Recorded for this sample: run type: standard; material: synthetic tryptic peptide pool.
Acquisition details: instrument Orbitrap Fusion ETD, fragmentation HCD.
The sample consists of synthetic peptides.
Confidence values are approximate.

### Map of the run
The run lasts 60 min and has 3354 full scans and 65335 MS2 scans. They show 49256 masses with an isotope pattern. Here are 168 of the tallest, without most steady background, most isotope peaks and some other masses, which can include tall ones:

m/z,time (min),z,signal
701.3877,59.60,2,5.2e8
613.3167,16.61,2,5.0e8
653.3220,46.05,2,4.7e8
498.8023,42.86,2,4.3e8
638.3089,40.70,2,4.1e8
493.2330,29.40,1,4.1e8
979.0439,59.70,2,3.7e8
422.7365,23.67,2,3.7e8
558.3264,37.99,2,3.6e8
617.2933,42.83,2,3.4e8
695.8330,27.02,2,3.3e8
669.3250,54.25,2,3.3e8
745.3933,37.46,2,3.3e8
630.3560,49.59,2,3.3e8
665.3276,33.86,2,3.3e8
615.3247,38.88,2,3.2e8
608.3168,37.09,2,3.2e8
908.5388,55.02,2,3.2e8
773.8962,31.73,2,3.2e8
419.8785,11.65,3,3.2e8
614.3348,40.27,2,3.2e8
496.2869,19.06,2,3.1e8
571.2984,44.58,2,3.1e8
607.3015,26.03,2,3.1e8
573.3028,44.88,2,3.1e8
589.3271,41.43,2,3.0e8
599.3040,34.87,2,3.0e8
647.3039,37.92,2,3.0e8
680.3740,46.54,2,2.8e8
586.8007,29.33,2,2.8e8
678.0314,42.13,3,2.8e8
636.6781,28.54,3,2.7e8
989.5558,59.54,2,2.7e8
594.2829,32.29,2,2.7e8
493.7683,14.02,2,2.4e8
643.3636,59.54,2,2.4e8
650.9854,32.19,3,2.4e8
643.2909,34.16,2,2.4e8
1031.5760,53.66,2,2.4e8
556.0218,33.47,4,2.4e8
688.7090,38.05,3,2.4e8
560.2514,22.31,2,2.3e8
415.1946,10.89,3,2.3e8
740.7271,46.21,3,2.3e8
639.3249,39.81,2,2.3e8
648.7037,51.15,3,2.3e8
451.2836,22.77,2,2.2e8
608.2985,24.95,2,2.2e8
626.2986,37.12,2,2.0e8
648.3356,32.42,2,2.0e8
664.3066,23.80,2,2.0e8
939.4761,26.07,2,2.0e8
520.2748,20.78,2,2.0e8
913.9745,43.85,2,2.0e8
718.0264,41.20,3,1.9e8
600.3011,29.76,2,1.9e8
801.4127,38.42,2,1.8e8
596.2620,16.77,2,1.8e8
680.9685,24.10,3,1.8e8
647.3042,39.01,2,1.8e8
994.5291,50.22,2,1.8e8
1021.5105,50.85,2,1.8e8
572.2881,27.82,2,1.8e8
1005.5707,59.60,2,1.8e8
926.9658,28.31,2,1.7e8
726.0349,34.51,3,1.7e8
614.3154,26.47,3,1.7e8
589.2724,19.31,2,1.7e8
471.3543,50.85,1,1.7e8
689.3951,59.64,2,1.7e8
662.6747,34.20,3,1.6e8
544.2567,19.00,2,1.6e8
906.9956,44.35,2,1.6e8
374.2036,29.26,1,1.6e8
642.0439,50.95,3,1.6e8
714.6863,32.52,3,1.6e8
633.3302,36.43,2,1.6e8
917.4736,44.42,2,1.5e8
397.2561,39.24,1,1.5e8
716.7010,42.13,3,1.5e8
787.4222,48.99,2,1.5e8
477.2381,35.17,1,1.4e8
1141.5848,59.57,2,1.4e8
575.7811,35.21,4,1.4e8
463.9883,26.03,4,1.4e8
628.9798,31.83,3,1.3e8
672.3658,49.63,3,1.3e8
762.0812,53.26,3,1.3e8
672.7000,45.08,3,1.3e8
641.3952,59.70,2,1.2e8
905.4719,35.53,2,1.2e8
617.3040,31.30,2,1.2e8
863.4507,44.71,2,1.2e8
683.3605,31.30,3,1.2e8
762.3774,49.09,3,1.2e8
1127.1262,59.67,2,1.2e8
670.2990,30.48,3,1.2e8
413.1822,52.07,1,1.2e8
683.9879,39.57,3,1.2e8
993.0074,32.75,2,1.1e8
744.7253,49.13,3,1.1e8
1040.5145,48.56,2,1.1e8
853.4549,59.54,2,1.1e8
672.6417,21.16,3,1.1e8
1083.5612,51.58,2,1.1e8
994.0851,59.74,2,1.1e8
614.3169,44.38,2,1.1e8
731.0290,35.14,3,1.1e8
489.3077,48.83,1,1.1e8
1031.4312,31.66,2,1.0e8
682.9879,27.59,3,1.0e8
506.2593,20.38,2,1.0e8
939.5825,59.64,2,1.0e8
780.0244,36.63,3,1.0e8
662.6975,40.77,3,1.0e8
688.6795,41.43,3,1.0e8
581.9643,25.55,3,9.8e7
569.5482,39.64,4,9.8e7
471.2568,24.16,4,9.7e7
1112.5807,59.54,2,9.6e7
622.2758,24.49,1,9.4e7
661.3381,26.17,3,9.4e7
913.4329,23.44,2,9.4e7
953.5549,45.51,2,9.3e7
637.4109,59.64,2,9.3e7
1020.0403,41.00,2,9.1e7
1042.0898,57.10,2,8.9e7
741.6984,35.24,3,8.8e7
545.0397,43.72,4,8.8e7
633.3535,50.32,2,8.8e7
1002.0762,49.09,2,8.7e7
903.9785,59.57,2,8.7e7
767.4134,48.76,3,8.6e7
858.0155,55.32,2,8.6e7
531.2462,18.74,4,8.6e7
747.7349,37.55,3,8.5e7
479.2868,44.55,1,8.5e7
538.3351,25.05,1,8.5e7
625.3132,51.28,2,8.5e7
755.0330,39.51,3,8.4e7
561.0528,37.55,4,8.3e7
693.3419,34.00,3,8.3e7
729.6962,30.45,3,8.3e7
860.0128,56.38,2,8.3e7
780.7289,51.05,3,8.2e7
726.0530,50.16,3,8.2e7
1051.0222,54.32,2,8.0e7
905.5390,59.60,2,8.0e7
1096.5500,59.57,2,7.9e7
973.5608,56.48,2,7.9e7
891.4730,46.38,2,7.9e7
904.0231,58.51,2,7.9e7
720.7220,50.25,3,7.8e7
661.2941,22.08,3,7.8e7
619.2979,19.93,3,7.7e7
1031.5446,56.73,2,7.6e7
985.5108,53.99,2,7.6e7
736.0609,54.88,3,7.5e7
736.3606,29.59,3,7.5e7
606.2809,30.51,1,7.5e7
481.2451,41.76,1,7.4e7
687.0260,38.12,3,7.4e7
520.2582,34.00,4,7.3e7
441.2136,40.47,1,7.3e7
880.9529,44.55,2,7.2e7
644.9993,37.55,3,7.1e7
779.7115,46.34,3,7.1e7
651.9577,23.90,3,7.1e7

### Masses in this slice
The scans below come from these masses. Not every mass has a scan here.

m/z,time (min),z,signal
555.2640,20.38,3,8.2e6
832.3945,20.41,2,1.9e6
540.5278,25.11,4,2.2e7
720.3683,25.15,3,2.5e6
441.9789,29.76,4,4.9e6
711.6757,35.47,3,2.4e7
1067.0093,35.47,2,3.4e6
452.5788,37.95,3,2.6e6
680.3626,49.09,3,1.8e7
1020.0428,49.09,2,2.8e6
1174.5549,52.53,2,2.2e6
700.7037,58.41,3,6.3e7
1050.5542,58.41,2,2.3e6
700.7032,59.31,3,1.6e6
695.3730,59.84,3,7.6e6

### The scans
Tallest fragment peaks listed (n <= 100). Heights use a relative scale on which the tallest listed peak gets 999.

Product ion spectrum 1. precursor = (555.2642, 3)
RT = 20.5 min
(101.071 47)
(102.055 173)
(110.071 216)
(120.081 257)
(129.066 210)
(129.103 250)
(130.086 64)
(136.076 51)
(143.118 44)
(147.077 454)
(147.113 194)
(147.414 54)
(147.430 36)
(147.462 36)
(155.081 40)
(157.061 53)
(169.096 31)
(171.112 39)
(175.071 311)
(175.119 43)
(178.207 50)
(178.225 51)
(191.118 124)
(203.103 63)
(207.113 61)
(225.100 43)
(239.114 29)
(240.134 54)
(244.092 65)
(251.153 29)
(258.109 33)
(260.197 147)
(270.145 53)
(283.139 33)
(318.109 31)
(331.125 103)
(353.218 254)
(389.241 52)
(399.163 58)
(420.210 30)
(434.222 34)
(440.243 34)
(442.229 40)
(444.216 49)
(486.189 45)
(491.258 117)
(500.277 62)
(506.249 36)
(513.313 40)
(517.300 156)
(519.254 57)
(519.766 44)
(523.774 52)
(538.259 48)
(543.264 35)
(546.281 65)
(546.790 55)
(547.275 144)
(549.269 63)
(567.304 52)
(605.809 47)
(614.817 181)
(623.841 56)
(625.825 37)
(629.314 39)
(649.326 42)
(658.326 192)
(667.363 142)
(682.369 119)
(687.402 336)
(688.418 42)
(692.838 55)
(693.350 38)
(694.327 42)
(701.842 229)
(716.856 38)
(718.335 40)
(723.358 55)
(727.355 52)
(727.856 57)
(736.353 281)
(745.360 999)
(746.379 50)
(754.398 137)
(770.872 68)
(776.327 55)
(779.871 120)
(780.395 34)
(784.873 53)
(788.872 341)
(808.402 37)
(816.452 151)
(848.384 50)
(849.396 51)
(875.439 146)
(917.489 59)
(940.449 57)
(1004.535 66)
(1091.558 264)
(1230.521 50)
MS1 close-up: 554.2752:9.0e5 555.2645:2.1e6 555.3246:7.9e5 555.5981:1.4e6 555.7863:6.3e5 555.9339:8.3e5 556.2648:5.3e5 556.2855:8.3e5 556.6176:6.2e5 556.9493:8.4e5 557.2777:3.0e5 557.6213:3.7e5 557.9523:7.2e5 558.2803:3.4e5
Assigned peaks: y1 +K 147.113, y2 +L 260.197, y3 +E 389.241, y4 +Q 517.300, y6 +GL 687.402, y7 +E 816.452, y8 +T 917.489, y9 +S 1004.535, y10 +S 1091.558, y10++ 546.281, y11++ +H 614.817, y12++ +S 658.326, y13++ +S 701.842, y14++ +S 745.360, y15++ +S 788.872, b2 +SS 175.071, y1-H2O 129.103, y1-NH3 130.086, y4-NH3 500.277, y11-H2O++ 605.809, y12-H2O++ 649.326, y13-H2O++ 692.838, y14-H2O++ 736.353, y15-H2O++ 779.871, b2-H2O 157.061, b3-H2O 244.092, b4-H2O 331.125, a2 147.077, internal GL-CO 143.118, internal GL 171.112, internal SH 225.100, internal QE 258.109, internal SSSH 399.163, immonium Q 101.071, immonium E 102.055, immonium H 110.071, y10++ isotope 546.790, y13-H2O++ isotope 693.350
Sequences that fit:
1. SSSSSHSSTEGLQELK (confidence 0.99)

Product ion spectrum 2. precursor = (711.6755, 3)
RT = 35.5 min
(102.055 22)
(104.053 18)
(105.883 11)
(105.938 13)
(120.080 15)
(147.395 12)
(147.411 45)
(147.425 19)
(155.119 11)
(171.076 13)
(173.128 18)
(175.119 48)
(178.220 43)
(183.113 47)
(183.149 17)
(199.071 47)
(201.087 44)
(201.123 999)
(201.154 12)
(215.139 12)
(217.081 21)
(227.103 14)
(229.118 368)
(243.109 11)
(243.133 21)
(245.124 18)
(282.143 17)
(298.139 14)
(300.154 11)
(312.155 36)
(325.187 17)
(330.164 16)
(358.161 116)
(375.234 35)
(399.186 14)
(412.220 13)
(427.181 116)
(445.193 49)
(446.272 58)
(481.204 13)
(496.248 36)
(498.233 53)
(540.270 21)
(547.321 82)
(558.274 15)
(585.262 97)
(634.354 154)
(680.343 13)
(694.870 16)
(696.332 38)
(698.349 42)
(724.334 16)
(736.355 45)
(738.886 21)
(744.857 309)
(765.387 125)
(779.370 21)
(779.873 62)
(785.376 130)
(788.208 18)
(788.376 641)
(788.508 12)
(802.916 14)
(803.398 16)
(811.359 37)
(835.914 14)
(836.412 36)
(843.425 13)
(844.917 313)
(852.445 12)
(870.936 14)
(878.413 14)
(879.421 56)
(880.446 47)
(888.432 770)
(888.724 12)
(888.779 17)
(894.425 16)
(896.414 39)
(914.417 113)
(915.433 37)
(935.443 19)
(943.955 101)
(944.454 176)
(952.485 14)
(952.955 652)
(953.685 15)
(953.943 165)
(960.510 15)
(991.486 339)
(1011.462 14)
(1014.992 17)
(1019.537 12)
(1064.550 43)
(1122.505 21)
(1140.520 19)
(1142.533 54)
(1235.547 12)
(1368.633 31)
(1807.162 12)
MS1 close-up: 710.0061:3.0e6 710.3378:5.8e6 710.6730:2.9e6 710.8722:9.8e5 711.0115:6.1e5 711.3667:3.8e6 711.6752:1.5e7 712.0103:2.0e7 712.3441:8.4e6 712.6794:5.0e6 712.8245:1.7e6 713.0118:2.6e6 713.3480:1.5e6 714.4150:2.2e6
Assigned peaks: y1 +R 175.119, y3 +LS 375.234, y4 +A 446.272, y5 +T 547.321, y6 +S 634.354, y7 +M 765.387, y9 +PE 991.486, y9++ 496.248, y11 +ED 1235.547, y12++ +R 696.332, y13++ +P 744.857, y14++ +S 788.376, y15++ +L 844.917, y16++ +S 888.432, y17++ +E 952.955, b2 +DL 229.118, b3 +E 358.161, b4 +S 445.193, b5 +L 558.274, b10 1142.533, b12 +PE 1368.633, y2-NH3 245.124, y14-H2O++ 779.370, y15-H2O++ 835.914, y15-NH3++ 836.412, y16-H2O++ 879.421, y17-H2O++ 943.955, b4-H2O 427.181, b5-H2O 540.270, b8-H2O 880.446, a2 201.123, a3 330.164, internal ES-H2O 199.071, internal LE-CO 215.139, internal ES 217.081, internal PE 227.103, internal LE 243.133, internal PRED 498.233, internal PREDPE 724.334, immonium E 102.055, immonium M 104.053, y17-H2O++ isotope 944.454
Sequences that fit:
1. DLESLSPREDPEMSTALSR (confidence 0.99)

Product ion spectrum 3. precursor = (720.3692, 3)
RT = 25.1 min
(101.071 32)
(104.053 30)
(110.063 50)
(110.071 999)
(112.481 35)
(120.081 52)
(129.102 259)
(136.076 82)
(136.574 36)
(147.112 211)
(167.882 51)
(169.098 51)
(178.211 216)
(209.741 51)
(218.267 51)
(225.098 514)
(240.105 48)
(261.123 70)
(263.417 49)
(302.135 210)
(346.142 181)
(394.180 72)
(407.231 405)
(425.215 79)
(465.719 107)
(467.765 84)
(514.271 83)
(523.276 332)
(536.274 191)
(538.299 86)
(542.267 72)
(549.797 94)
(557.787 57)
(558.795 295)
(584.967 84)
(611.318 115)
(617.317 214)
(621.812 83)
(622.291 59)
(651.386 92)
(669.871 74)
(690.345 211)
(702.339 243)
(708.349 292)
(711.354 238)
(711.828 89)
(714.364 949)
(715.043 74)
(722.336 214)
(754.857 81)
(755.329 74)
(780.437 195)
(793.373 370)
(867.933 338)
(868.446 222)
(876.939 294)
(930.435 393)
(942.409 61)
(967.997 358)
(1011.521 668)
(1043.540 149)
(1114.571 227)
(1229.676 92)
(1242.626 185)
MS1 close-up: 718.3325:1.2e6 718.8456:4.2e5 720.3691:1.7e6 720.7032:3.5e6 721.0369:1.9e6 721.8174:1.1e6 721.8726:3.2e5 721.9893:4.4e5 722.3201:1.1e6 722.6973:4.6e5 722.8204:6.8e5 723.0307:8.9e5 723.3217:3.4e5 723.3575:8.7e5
Assigned peaks: y1 +K 147.112, y3 +PY 407.231, y4 +E 536.274, y6 +GE 722.336, y7 +A 793.373, y8 +H 930.435, y8++ 465.719, y9 +L 1043.540, y10 +A 1114.571, y10++ 557.787, y11 +Q 1242.626, y11++ 621.812, y12++ +H 690.345, y13++ +E 754.857, y15++ +LI 867.933, y17++ +SL 967.997, y18++ +S 1011.521, b2 +HS 225.098, b4 +SL 425.215, b5 +L 538.299, b6 +I 651.386, b7 +E 780.437, b9++ +HQ 523.276, b10++ +A 558.795, b11 +L 1229.676, b16++ 876.939, y1-H2O 129.102, b9-H2O++ 514.271, b10-H2O++ 549.797, p-H2O+++ 714.364, internal PY 261.123, immonium Q 101.071, immonium H 110.071, immonium Y 136.076, y15++ isotope 868.446
Sequences that fit:
1. HSSLLIEHQALHAGEEPYK (confidence 0.99)

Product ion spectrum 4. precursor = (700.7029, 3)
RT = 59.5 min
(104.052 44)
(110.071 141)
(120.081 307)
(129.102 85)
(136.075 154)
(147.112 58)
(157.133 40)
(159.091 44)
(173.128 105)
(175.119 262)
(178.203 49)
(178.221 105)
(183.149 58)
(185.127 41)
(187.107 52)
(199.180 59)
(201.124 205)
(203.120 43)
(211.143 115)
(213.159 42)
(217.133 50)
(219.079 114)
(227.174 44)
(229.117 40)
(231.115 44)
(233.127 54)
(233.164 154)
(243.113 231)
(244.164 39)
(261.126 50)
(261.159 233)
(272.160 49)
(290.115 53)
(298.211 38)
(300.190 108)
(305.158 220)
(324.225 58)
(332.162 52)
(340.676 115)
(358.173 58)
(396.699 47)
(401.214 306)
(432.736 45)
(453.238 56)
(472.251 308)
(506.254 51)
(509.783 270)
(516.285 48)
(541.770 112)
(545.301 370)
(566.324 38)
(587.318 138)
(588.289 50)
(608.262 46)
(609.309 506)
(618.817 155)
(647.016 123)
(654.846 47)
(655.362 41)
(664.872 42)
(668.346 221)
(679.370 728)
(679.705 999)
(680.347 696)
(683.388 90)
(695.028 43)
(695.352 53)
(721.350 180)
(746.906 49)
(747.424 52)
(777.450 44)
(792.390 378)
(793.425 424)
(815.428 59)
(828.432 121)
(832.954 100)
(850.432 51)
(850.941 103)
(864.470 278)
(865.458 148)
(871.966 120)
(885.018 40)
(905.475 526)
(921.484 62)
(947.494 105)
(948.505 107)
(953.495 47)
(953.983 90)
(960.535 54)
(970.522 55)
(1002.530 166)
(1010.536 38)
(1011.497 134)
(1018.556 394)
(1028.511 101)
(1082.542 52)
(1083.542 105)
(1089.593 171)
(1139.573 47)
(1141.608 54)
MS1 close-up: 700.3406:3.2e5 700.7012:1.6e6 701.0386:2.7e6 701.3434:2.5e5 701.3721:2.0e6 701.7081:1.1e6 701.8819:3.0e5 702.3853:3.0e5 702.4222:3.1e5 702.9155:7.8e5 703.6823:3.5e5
Assigned peaks: y1 +R 175.119, y3 +PE 401.214, y4 +A 472.251, y5 +H 609.309, y5++ 305.158, y6 +A 680.347, y6++ 340.676, y7 +I 793.425, y8 +A 864.470, y8++ 432.736, y9 +M(+15.99) 1011.497, y9++ 506.254, y10 +A 1082.542, y10++ 541.770, y12++ +LI 654.846, y14++ +IA 746.906, y15++ +Y 828.432, y16++ +S 871.966, y17++ +Y 953.495, y18+++ +P 668.346, b3 +PPY 358.173, b5 +SY 608.262, b6 +I 721.350, b7 +A 792.390, b8 +L 905.475, b9 +I 1018.556, b10 +A 1089.593, b16++ 850.432, y6-NH3++ 332.162, y9-CH4SO 947.494, y17-CH4SO++ 921.484, p-CH4SO+++ 679.370, p-NH3+++ 695.028, internal IA-CO 157.133, internal IA 185.127, internal LI-CO 199.180, internal AM(+15.99) 219.079, internal LI 227.174, internal PY-CO 233.127, internal PY 261.126, internal AM(+15.99)A 290.115, internal IAL 298.211, immonium M 104.052, immonium H 110.071, immonium Y 136.075, p-CH4SO+++ isotope 679.705, p-NH3+++ isotope 695.352, b16++ isotope 850.941, y9-CH4SO isotope 948.505, y17++ isotope 953.983
Sequences that fit:
1. PPYSYIALIAM(+15.99)AIAHAPER (confidence 0.99)

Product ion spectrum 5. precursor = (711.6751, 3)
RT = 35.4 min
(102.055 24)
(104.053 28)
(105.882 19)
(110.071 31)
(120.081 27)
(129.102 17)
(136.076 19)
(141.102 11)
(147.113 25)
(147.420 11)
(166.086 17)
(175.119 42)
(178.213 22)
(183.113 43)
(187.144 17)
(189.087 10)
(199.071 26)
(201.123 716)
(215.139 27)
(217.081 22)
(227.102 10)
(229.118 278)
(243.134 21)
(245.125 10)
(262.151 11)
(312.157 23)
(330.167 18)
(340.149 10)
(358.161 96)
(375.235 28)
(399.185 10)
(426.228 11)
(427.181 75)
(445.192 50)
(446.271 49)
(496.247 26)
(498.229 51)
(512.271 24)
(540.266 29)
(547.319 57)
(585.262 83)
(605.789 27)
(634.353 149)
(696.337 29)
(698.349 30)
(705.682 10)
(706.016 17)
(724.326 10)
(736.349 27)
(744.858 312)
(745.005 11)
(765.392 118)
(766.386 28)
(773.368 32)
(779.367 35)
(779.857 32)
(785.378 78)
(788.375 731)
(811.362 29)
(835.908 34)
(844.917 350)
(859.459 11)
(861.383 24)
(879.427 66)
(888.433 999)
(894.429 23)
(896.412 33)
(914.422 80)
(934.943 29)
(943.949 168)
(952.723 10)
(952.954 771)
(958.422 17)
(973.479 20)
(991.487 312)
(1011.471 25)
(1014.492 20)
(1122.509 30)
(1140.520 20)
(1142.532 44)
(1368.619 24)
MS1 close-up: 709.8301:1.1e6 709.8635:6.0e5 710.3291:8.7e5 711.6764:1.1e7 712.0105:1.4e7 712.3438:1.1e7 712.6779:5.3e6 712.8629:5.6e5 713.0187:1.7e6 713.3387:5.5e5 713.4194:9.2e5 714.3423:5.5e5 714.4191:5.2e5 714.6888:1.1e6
Same precursor as scan 2 and at about the same time. The peaks in common include scan 2's y9, y9++, y12++, y13++, y14++, y15++, y16++ and y17++.
Assigned peaks: y1 +R 175.119, y2 +S 262.151, y3 +L 375.235, y4 +A 446.271, y5 +T 547.319, y6 +S 634.353, y7 +M 765.392, y8 +E 894.429, y9 +P 991.487, y9++ 496.247, y12++ +RED 696.337, y13++ +P 744.858, y14++ +S 788.375, y15++ +L 844.917, y16++ +S 888.433, y17++ +E 952.954, b2 +DL 229.118, b3 +E 358.161, b4 +S 445.192, b10 1142.532, b12 +PE 1368.619, y2-NH3 245.125, y9-H2O 973.479, y13-NH3++ 736.349, y14-H2O++ 779.367, y14-NH3++ 779.857, y15-H2O++ 835.908, y16-H2O++ 879.427, y17-H2O++ 943.949, b3-H2O 340.149, b4-H2O 427.181, b5-H2O 540.266, a2 201.123, a3 330.167, internal ST 189.087, internal ES-H2O 199.071, internal LE-CO 215.139, internal ES 217.081, internal PE 227.102, internal LE 243.134, internal PRED 498.229, internal PREDPE 724.326, immonium E 102.055, immonium M 104.053, y7 isotope 766.386
Sequences that fit:
1. DLESLSPREDPEMSTALSR (confidence 0.99)

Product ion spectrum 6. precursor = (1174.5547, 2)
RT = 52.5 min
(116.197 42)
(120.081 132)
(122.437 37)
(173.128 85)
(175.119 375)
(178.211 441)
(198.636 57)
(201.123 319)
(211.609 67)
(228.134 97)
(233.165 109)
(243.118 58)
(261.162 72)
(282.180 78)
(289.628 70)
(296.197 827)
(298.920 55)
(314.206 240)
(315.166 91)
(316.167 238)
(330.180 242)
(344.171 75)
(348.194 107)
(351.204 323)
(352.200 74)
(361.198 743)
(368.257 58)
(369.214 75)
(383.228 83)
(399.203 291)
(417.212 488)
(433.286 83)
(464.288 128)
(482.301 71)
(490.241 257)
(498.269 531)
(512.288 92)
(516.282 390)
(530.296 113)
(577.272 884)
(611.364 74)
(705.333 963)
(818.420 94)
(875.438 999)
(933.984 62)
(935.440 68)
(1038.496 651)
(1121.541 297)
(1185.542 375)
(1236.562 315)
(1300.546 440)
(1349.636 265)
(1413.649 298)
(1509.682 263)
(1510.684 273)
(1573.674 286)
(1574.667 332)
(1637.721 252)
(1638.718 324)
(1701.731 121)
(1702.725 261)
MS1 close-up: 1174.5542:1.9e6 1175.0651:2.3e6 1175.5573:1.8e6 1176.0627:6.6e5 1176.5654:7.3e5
Assigned peaks: y1 +R 175.119, y2 +W 361.198, y3 +E 490.241, y4 +S 577.272, y5 +Q 705.333, y6 +I 818.420, y7 +G 875.438, y8 +Y 1038.496, y9 +M(+15.99) 1185.542, y10 +D 1300.546, y11 +L 1413.649, y12 +C(+57.02) 1573.674, y13 +Q 1701.731, b2 +IS 201.123, b3 +I 314.206, y2-NH3 344.171, y9-CH4SO 1121.541, y10-CH4SO 1236.562, y11-CH4SO 1349.636, y12-CH4SO 1509.682, y13-CH4SO 1637.721, b3-H2O 296.197, b5-H2O 530.296, a2 173.128, internal VQ 228.134, internal IF-CO 233.165, internal IF 261.162, internal SVQ 315.166, internal SIF-H2O 330.180, internal SIF 348.194, immonium F 120.081, y12-CH4SO isotope 1510.684, y12 isotope 1574.667, y13-CH4SO isotope 1638.718
Sequences that fit:
1. ISIFSVQC(+57.02)LDM(+15.99)YGIQSEWR (confidence 0.99)

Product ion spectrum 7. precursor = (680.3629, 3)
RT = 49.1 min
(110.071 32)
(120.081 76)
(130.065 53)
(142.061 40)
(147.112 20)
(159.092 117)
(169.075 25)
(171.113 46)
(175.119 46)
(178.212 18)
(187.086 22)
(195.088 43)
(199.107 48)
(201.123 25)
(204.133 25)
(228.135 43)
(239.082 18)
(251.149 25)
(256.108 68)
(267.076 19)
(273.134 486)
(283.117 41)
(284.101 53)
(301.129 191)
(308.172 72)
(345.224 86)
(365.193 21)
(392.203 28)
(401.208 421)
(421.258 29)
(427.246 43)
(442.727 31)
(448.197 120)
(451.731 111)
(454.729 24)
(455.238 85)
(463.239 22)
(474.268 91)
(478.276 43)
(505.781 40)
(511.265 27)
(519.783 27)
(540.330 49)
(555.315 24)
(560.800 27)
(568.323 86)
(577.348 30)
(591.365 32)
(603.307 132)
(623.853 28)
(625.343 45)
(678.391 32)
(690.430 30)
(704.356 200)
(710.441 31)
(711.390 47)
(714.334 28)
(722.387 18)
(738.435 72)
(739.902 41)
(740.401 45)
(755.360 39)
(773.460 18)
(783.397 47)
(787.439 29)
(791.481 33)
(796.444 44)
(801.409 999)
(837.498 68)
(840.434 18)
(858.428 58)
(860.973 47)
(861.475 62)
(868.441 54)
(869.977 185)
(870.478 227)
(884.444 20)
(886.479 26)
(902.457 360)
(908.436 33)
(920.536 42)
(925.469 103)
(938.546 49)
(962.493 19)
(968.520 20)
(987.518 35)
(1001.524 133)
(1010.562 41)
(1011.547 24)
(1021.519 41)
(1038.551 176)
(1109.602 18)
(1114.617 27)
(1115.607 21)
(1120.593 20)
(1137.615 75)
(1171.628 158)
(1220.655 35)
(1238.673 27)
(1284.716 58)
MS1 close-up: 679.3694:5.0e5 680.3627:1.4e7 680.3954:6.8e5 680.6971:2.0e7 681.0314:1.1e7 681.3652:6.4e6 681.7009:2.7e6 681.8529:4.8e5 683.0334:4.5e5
Assigned peaks: y1 +R 175.119, y3 +GL 345.224, y4 +E 474.268, y5 +E 603.307, y6 +T 704.356, y7 +P 801.409, y7++ 401.208, y8 +T 902.457, y8++ 451.731, y9 +V 1001.524, y10 +L 1114.617, y11 +G 1171.628, y12 +L 1284.716, y13++ +H 711.390, y14++ +G 739.902, y15++ +L 796.444, y16++ +F 869.977, b2 +NW 301.129, b3 +F 448.197, b6 +LGH 755.360, b7 +L 868.441, b8 +G 925.469, b8++ 463.239, b9 +L 1038.551, b9++ 519.783, b10 +V 1137.615, b11 +T 1238.673, y7-H2O++ 392.203, y8-H2O 884.444, y8-H2O++ 442.727, y15-H2O++ 787.439, y16-H2O++ 860.973, b2-H2O 283.117, b2-NH3 284.101, b8-NH3 908.436, b8-NH3++ 454.729, b9-NH3 1021.519, b9-NH3++ 511.265, b10-NH3 1120.593, b10-NH3++ 560.800, b11-H2O 1220.655, a2 273.134, a9 1010.562, internal LG 171.113, internal GH 195.088, internal TP 199.107, internal VT 201.123, internal HL 251.149, internal LGH 308.172, internal GHLG 365.193, internal LGHL 421.258, internal FLGH 455.238, immonium H 110.071, immonium F 120.081, immonium W 159.092, y14++ isotope 740.401, y16-H2O++ isotope 861.475, y16++ isotope 870.478, y10 isotope 1115.607
Sequences that fit:
1. NWFLGHLGLVTPTEEGLR (confidence 0.99)

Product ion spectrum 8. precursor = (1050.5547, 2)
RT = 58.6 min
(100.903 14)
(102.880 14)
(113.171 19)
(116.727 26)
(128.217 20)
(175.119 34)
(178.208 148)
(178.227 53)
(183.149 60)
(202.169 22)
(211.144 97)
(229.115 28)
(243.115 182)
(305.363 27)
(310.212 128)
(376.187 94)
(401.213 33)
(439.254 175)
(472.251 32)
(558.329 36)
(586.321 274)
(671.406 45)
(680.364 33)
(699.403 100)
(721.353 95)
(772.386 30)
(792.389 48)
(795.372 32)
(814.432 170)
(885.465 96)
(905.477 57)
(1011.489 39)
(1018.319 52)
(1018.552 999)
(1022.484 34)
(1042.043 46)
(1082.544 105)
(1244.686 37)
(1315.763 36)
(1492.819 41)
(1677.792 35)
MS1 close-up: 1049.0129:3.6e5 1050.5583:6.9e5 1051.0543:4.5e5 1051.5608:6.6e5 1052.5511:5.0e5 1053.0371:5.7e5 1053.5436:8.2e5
The same neutral mass as scan 4, at another charge. Recurring here: scan 4's b8, b9, y1, y3, y4, y6, y9 and y10.
Assigned peaks: y1 +R 175.119, y3 +PE 401.213, y4 +A 472.251, y6 +AH 680.364, y9 +M(+15.99)AI 1011.489, y10 +A 1082.544, y14 1492.819, b6 721.353, b7 +A 792.389, b8 +L 905.477, b9 +I 1018.552, p-NH3++ 1042.043
Sequences that fit:
1. PPYSYIALIAM(+15.99)AIAHAPER (confidence 0.99)

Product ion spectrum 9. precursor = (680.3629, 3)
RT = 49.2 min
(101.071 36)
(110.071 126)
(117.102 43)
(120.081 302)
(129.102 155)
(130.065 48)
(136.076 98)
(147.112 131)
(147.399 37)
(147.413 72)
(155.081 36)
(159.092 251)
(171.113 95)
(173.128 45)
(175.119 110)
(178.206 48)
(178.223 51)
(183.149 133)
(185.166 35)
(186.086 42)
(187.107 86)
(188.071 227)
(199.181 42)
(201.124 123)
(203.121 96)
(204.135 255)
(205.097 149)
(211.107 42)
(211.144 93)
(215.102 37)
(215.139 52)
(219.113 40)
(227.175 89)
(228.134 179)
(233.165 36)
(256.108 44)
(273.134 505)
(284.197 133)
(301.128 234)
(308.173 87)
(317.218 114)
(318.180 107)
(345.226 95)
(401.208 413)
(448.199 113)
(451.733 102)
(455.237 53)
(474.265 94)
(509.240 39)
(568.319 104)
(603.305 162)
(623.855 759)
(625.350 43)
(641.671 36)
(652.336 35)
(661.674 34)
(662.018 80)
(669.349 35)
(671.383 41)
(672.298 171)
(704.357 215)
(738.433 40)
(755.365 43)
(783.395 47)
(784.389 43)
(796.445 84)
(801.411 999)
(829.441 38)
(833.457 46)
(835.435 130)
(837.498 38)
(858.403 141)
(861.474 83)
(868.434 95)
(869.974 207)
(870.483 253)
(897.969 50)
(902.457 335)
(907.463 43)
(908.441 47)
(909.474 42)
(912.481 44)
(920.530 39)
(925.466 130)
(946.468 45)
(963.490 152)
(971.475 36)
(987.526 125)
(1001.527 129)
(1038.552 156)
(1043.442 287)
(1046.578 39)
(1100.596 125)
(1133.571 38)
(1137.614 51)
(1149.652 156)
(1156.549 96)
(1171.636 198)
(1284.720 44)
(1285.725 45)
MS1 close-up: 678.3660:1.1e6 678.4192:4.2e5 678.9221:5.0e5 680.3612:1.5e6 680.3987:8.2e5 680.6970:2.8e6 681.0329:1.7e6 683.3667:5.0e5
Same precursor as scan 7 and at about the same time. The peaks in common include that scan's y7++, y8, y8++, y9, y11, y12, y15++ and y16++.
Assigned peaks: y1 +R 175.119, y3 +GL 345.226, y4 +E 474.265, y5 +E 603.305, y6 +T 704.357, y7 +P 801.411, y7++ 401.208, y8 +T 902.457, y8++ 451.733, y9 +V 1001.527, y11 +GL 1171.636, y12 +L 1284.720, y15++ +LGH 796.445, y16++ +F 869.974, b2 +NW 301.128, b3 +F 448.199, b6 +LGH 755.365, b7 +L 868.434, b8 +G 925.466, b9 +L 1038.552, b10 +V 1137.614, b14++ 783.395, y7-NH3 784.389, y16-NH3++ 861.474, b8-H2O 907.463, b8-NH3 908.441, a2 273.134, internal LG 171.113, internal VT-CO 173.128, internal VT 201.124, internal LGL 284.197, internal LGH 308.173, internal FLG 318.180, internal FLGH 455.237, immonium H 110.071, immonium F 120.081, immonium W 159.092, y16++ isotope 870.483, y12 isotope 1285.725
Sequences that fit:
1. NWFLGHLGLVTPTEEGLR (confidence 0.99)

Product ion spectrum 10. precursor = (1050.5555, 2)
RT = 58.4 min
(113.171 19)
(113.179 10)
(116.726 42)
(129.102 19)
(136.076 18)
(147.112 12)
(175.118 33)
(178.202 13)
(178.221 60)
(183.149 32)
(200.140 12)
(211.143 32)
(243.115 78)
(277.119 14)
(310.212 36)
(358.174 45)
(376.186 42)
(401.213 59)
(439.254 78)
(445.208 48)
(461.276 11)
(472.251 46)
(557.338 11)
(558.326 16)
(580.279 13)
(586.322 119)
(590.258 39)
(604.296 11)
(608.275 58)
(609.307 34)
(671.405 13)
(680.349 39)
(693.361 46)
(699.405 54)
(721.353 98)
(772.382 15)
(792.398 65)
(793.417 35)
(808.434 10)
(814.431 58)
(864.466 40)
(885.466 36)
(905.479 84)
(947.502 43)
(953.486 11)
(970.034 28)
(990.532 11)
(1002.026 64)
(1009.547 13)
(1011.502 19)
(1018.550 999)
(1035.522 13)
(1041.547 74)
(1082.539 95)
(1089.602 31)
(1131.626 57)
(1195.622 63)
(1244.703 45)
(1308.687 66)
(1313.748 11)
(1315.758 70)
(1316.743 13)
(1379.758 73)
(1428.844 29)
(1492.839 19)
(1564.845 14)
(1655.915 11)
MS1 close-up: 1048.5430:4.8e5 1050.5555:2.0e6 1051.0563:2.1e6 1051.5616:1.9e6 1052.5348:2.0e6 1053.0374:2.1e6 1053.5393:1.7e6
Same precursor as scan 8 and at about the same time. The peaks in common include that scan's b9, y1, y3, y4, y6, y9, y10 and y14.
Assigned peaks: y1 +R 175.118, y3 +PE 401.213, y4 +A 472.251, y5 +H 609.307, y6 +A 680.349, y7 +I 793.417, y8 +A 864.466, y9 +M(+15.99) 1011.502, y10 +A 1082.539, y11 +I 1195.622, y12 +L 1308.687, y13 +A 1379.758, y14 +I 1492.839, y15 +Y 1655.915, y17++ +YS 953.486, y18++ +P 1002.026, b3 +PPY 358.174, b4 +S 445.208, b5 +Y 608.275, b6 +I 721.353, b7 +A 792.398, b8 +L 905.479, b9 +I 1018.550, b10 +A 1089.602, y9-CH4SO 947.502, y11-CH4SO 1131.626, y12-CH4SO 1244.703, y13-CH4SO 1315.758, y14-CH4SO 1428.844, y18-CH4SO++ 970.034, b5-H2O 590.258, b15-CH4SO 1564.845, a5 580.279, a6 693.361, p-H2O++ 1041.547, internal YIAL 461.276, immonium Y 136.076, y13-CH4SO isotope 1316.743
Sequences that fit:
1. PPYSYIALIAM(+15.99)AIAHAPER (confidence 0.99)

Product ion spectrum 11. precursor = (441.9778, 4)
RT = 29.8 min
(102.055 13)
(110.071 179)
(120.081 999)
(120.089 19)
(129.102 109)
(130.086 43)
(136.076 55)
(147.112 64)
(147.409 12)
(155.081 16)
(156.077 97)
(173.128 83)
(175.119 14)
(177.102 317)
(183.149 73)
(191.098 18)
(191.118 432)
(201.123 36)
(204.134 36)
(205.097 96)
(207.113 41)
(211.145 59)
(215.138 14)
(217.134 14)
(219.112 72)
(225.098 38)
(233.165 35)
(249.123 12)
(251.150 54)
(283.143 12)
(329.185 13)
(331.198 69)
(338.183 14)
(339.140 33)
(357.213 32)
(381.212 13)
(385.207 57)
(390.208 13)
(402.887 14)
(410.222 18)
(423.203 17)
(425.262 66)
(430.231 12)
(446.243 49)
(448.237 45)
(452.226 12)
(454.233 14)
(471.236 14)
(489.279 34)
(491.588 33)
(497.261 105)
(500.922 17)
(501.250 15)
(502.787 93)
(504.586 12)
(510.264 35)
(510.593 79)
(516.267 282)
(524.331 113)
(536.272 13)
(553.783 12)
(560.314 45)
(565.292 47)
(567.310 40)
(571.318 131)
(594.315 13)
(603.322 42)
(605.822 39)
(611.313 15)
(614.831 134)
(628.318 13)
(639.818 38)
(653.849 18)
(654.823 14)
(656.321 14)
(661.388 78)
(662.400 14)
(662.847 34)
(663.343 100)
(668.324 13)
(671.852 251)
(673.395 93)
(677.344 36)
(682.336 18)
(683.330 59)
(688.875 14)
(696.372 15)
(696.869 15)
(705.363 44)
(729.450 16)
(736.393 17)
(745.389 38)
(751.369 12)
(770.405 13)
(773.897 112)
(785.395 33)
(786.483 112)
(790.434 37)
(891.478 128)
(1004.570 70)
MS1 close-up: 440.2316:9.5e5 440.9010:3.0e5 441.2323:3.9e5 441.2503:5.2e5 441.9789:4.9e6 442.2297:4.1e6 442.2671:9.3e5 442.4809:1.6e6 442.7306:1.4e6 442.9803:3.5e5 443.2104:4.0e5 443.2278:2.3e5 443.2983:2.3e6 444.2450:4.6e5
Assigned peaks: y1 +H 156.077, y3 +RI 425.262, y4 +V 524.331, y5 +H 661.388, y5++ 331.198, y6 +E 790.434, y7 +T 891.478, y7++ 446.243, y8 +L 1004.570, y8++ 502.787, y9++ +H 571.318, y9+++ 381.212, y10++ +S 614.831, y10+++ 410.222, y11++ +N 671.852, y11+++ 448.237, y12++ +F 745.389, y12+++ 497.261, y13++ +G 773.897, y13+++ 516.267, y14+++ +F 565.292, b2 +AF 219.112, b4 +GF 423.203, y2-H2O 251.150, y10-H2O++ 605.822, y11-H2O++ 662.847, y11-NH3++ 663.343, a2 191.118, internal FG-CO 177.102, internal FG 205.097, internal LT 215.138, internal SH 225.098, internal SHL 338.183, internal NSH 339.140, internal NSHL 452.226, immonium E 102.055, immonium H 110.071, immonium F 120.081, y5 isotope 662.400
Sequences that fit:
1. AFGFNSHLTEHVRIH (confidence 0.99)

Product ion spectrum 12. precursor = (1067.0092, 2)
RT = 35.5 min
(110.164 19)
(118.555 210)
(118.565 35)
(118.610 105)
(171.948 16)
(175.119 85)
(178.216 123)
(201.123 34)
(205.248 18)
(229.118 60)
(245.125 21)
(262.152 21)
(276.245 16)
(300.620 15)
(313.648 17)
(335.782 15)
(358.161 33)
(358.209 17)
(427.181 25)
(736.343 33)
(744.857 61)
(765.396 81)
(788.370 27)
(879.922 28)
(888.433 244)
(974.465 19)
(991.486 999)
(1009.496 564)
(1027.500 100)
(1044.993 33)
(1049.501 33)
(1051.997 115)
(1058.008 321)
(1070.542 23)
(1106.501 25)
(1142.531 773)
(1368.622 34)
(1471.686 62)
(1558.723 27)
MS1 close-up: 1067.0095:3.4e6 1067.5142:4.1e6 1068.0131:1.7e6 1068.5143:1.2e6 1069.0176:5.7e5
Same neutral mass as scan 5, at another charge and at about the same time. The peaks in common include scan 5's b12, y1, y2, y7, y9, y13++, y14++ and y16++.
Assigned peaks: y1 +R 175.119, y2 +S 262.152, y7 765.396, y9 +PE 991.486, y10 +D 1106.501, y13++ +PRE 744.857, y14++ +S 788.370, y16++ +SL 888.433, y18++ +LE 1009.496, b2 +DL 229.118, b3 +E 358.161, b9 1027.500, b10 +D 1142.531, b12 +PE 1368.622, y2-NH3 245.125, y3-NH3 358.209, y9-NH3 974.465, y13-NH3 1471.686, y13-NH3++ 736.343, y14-NH3 1558.723, b4-H2O 427.181, a2 201.123, p-H2O++ 1058.008
Sequences that fit:
1. DLESLSPREDPEMSTALSR (confidence 0.99)

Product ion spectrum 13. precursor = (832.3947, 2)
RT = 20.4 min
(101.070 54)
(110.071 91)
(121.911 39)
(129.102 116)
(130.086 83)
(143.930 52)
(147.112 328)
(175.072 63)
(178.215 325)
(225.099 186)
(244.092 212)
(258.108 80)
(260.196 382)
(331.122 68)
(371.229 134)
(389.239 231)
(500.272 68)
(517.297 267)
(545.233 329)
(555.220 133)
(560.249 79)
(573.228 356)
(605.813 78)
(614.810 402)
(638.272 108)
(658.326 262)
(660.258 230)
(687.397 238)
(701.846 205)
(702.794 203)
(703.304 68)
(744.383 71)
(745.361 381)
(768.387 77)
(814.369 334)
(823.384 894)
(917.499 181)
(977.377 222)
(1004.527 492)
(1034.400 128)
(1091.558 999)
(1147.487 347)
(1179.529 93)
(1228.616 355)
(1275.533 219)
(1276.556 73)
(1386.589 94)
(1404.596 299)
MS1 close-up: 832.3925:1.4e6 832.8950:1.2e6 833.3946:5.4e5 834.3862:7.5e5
Same neutral mass as scan 1, at another charge and at about the same time. The peaks in common include scan 1's y6, y8, y9, y10, y11++, y12++, y13++ and y14++.
Assigned peaks: y1 +K 147.112, y2 +L 260.196, y3 +E 389.239, y4 +Q 517.297, y6 +GL 687.397, y8 +TE 917.499, y9 +S 1004.527, y10 +S 1091.558, y11 +H 1228.616, y11++ 614.810, y12++ +S 658.326, y13++ +S 701.846, y14++ +S 745.361, b2 +SS 175.072, b6 573.228, b7 +S 660.258, b10 +STE 977.377, b11 +G 1034.400, b12 +L 1147.487, b13 +Q 1275.533, b13++ 638.272, b14 +E 1404.596, b14++ 702.794, y1-H2O 129.102, y1-NH3 130.086, y3-H2O 371.229, y4-NH3 500.272, y11-H2O++ 605.813, b3-H2O 244.092, b4-H2O 331.122, b6-H2O 555.220, b14-H2O 1386.589, a6 545.233, p-H2O++ 823.384, internal SH 225.099, internal QE 258.108, immonium Q 101.070, immonium H 110.071, b14++ isotope 703.304, b13 isotope 1276.556
Sequences that fit:
1. SSSSSHSSTEGLQELK (confidence 0.99)

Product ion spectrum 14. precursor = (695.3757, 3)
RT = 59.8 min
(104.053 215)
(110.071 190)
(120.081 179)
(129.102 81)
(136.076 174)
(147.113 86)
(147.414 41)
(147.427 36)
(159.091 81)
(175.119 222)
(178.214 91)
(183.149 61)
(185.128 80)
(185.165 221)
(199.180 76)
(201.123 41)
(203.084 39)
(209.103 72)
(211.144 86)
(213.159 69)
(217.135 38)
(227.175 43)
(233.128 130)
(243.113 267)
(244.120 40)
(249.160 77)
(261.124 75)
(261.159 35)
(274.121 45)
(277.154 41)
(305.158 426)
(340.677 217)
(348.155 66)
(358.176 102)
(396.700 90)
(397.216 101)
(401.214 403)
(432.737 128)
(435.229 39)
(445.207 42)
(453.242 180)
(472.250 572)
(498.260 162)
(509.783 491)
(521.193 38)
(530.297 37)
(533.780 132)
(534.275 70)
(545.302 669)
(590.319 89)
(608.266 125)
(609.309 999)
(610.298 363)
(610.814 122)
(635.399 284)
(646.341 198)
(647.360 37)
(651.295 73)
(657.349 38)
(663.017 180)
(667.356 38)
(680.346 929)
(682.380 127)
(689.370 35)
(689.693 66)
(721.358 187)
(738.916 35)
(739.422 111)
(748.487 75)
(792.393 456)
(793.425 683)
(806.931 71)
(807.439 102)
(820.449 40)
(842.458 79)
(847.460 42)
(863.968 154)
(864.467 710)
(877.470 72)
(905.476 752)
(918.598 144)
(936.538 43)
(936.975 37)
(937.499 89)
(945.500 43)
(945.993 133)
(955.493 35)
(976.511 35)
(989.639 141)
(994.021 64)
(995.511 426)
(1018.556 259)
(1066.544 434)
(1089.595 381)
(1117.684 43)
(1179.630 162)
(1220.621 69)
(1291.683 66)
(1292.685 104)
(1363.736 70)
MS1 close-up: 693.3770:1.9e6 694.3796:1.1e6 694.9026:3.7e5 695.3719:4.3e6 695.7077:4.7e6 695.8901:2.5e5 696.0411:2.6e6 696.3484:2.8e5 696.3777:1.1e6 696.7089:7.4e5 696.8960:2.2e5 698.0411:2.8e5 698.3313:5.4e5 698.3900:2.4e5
Relative to scan 4, the neutral mass is about 15.98 Da lighter. Recurring here: that scan's y4, y5, y5++, y6, y6++, y7, y8 and y8++. Moved by the same mass, divided by the ion's charge: scan 4's b16++ to 842.458, y9 to 995.511, y9++ to 498.260, y10 to 1066.544, y10++ to 533.780.
Assigned peaks: y1 +R 175.119, y3 +PE 401.214, y4 +A 472.250, y5 +H 609.309, y5++ 305.158, y6 +A 680.346, y6++ 340.677, y7 +I 793.425, y7++ 397.216, y8 +A 864.467, y8++ 432.737, y9 +M 995.511, y9++ 498.260, y10 +A 1066.544, y10++ 533.780, y11 +I 1179.630, y11++ 590.319, y13 +AL 1363.736, y13++ 682.380, y14++ +I 738.916, y15++ +Y 820.449, y16++ +S 863.968, y17++ +Y 945.500, y18++ +P 994.021, y18+++ 663.017, b3 +PPY 358.176, b4 +S 445.207, b5 +Y 608.266, b6 +I 721.358, b7 +A 792.393, b8 +L 905.476, b9 +I 1018.556, b10 +A 1089.595, b11 +M 1220.621, b12 +A 1291.683, b15++ +IAH 806.931, b16++ +A 842.458, b18++ +PE 955.493, y17-NH3++ 936.975, a8 877.470, p-H2O+++ 689.370, p-NH3+++ 689.693, internal IA 185.128, internal LI-CO 199.180, internal AM 203.084, internal AH 209.103, internal LI 227.175, internal PY-CO 233.128, internal YI-CO 249.160, internal PY 261.124, internal AMA 274.121, internal YI 277.154, internal PYS 348.155, internal SYIA 435.229, immonium M 104.053, immonium H 110.071, immonium Y 136.076, y10++ isotope 534.275, b15++ isotope 807.439
Sequences that fit:
1. PPYSYIALIAMAIAHAPER (confidence 0.90)

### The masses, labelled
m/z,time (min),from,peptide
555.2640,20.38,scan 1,SSSSSHSSTEGLQELK
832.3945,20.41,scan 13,SSSSSHSSTEGLQELK
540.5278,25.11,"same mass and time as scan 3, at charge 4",HSSLLIEHQALHAGEEPYK
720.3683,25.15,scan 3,HSSLLIEHQALHAGEEPYK
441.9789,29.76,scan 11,AFGFNSHLTEHVRIH
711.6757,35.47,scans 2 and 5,DLESLSPREDPEMSTALSR
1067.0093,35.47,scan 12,DLESLSPREDPEMSTALSR
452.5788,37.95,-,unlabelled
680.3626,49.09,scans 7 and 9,NWFLGHLGLVTPTEEGLR
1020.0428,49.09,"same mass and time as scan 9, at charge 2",NWFLGHLGLVTPTEEGLR
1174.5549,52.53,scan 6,ISIFSVQC(+57.02)LDM(+15.99)YGIQSEWR
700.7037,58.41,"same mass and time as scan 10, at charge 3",PPYSYIALIAM(+15.99)AIAHAPER
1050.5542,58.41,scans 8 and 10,PPYSYIALIAM(+15.99)AIAHAPER
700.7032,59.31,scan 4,PPYSYIALIAM(+15.99)AIAHAPER
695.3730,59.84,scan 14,PPYSYIALIAMAIAHAPER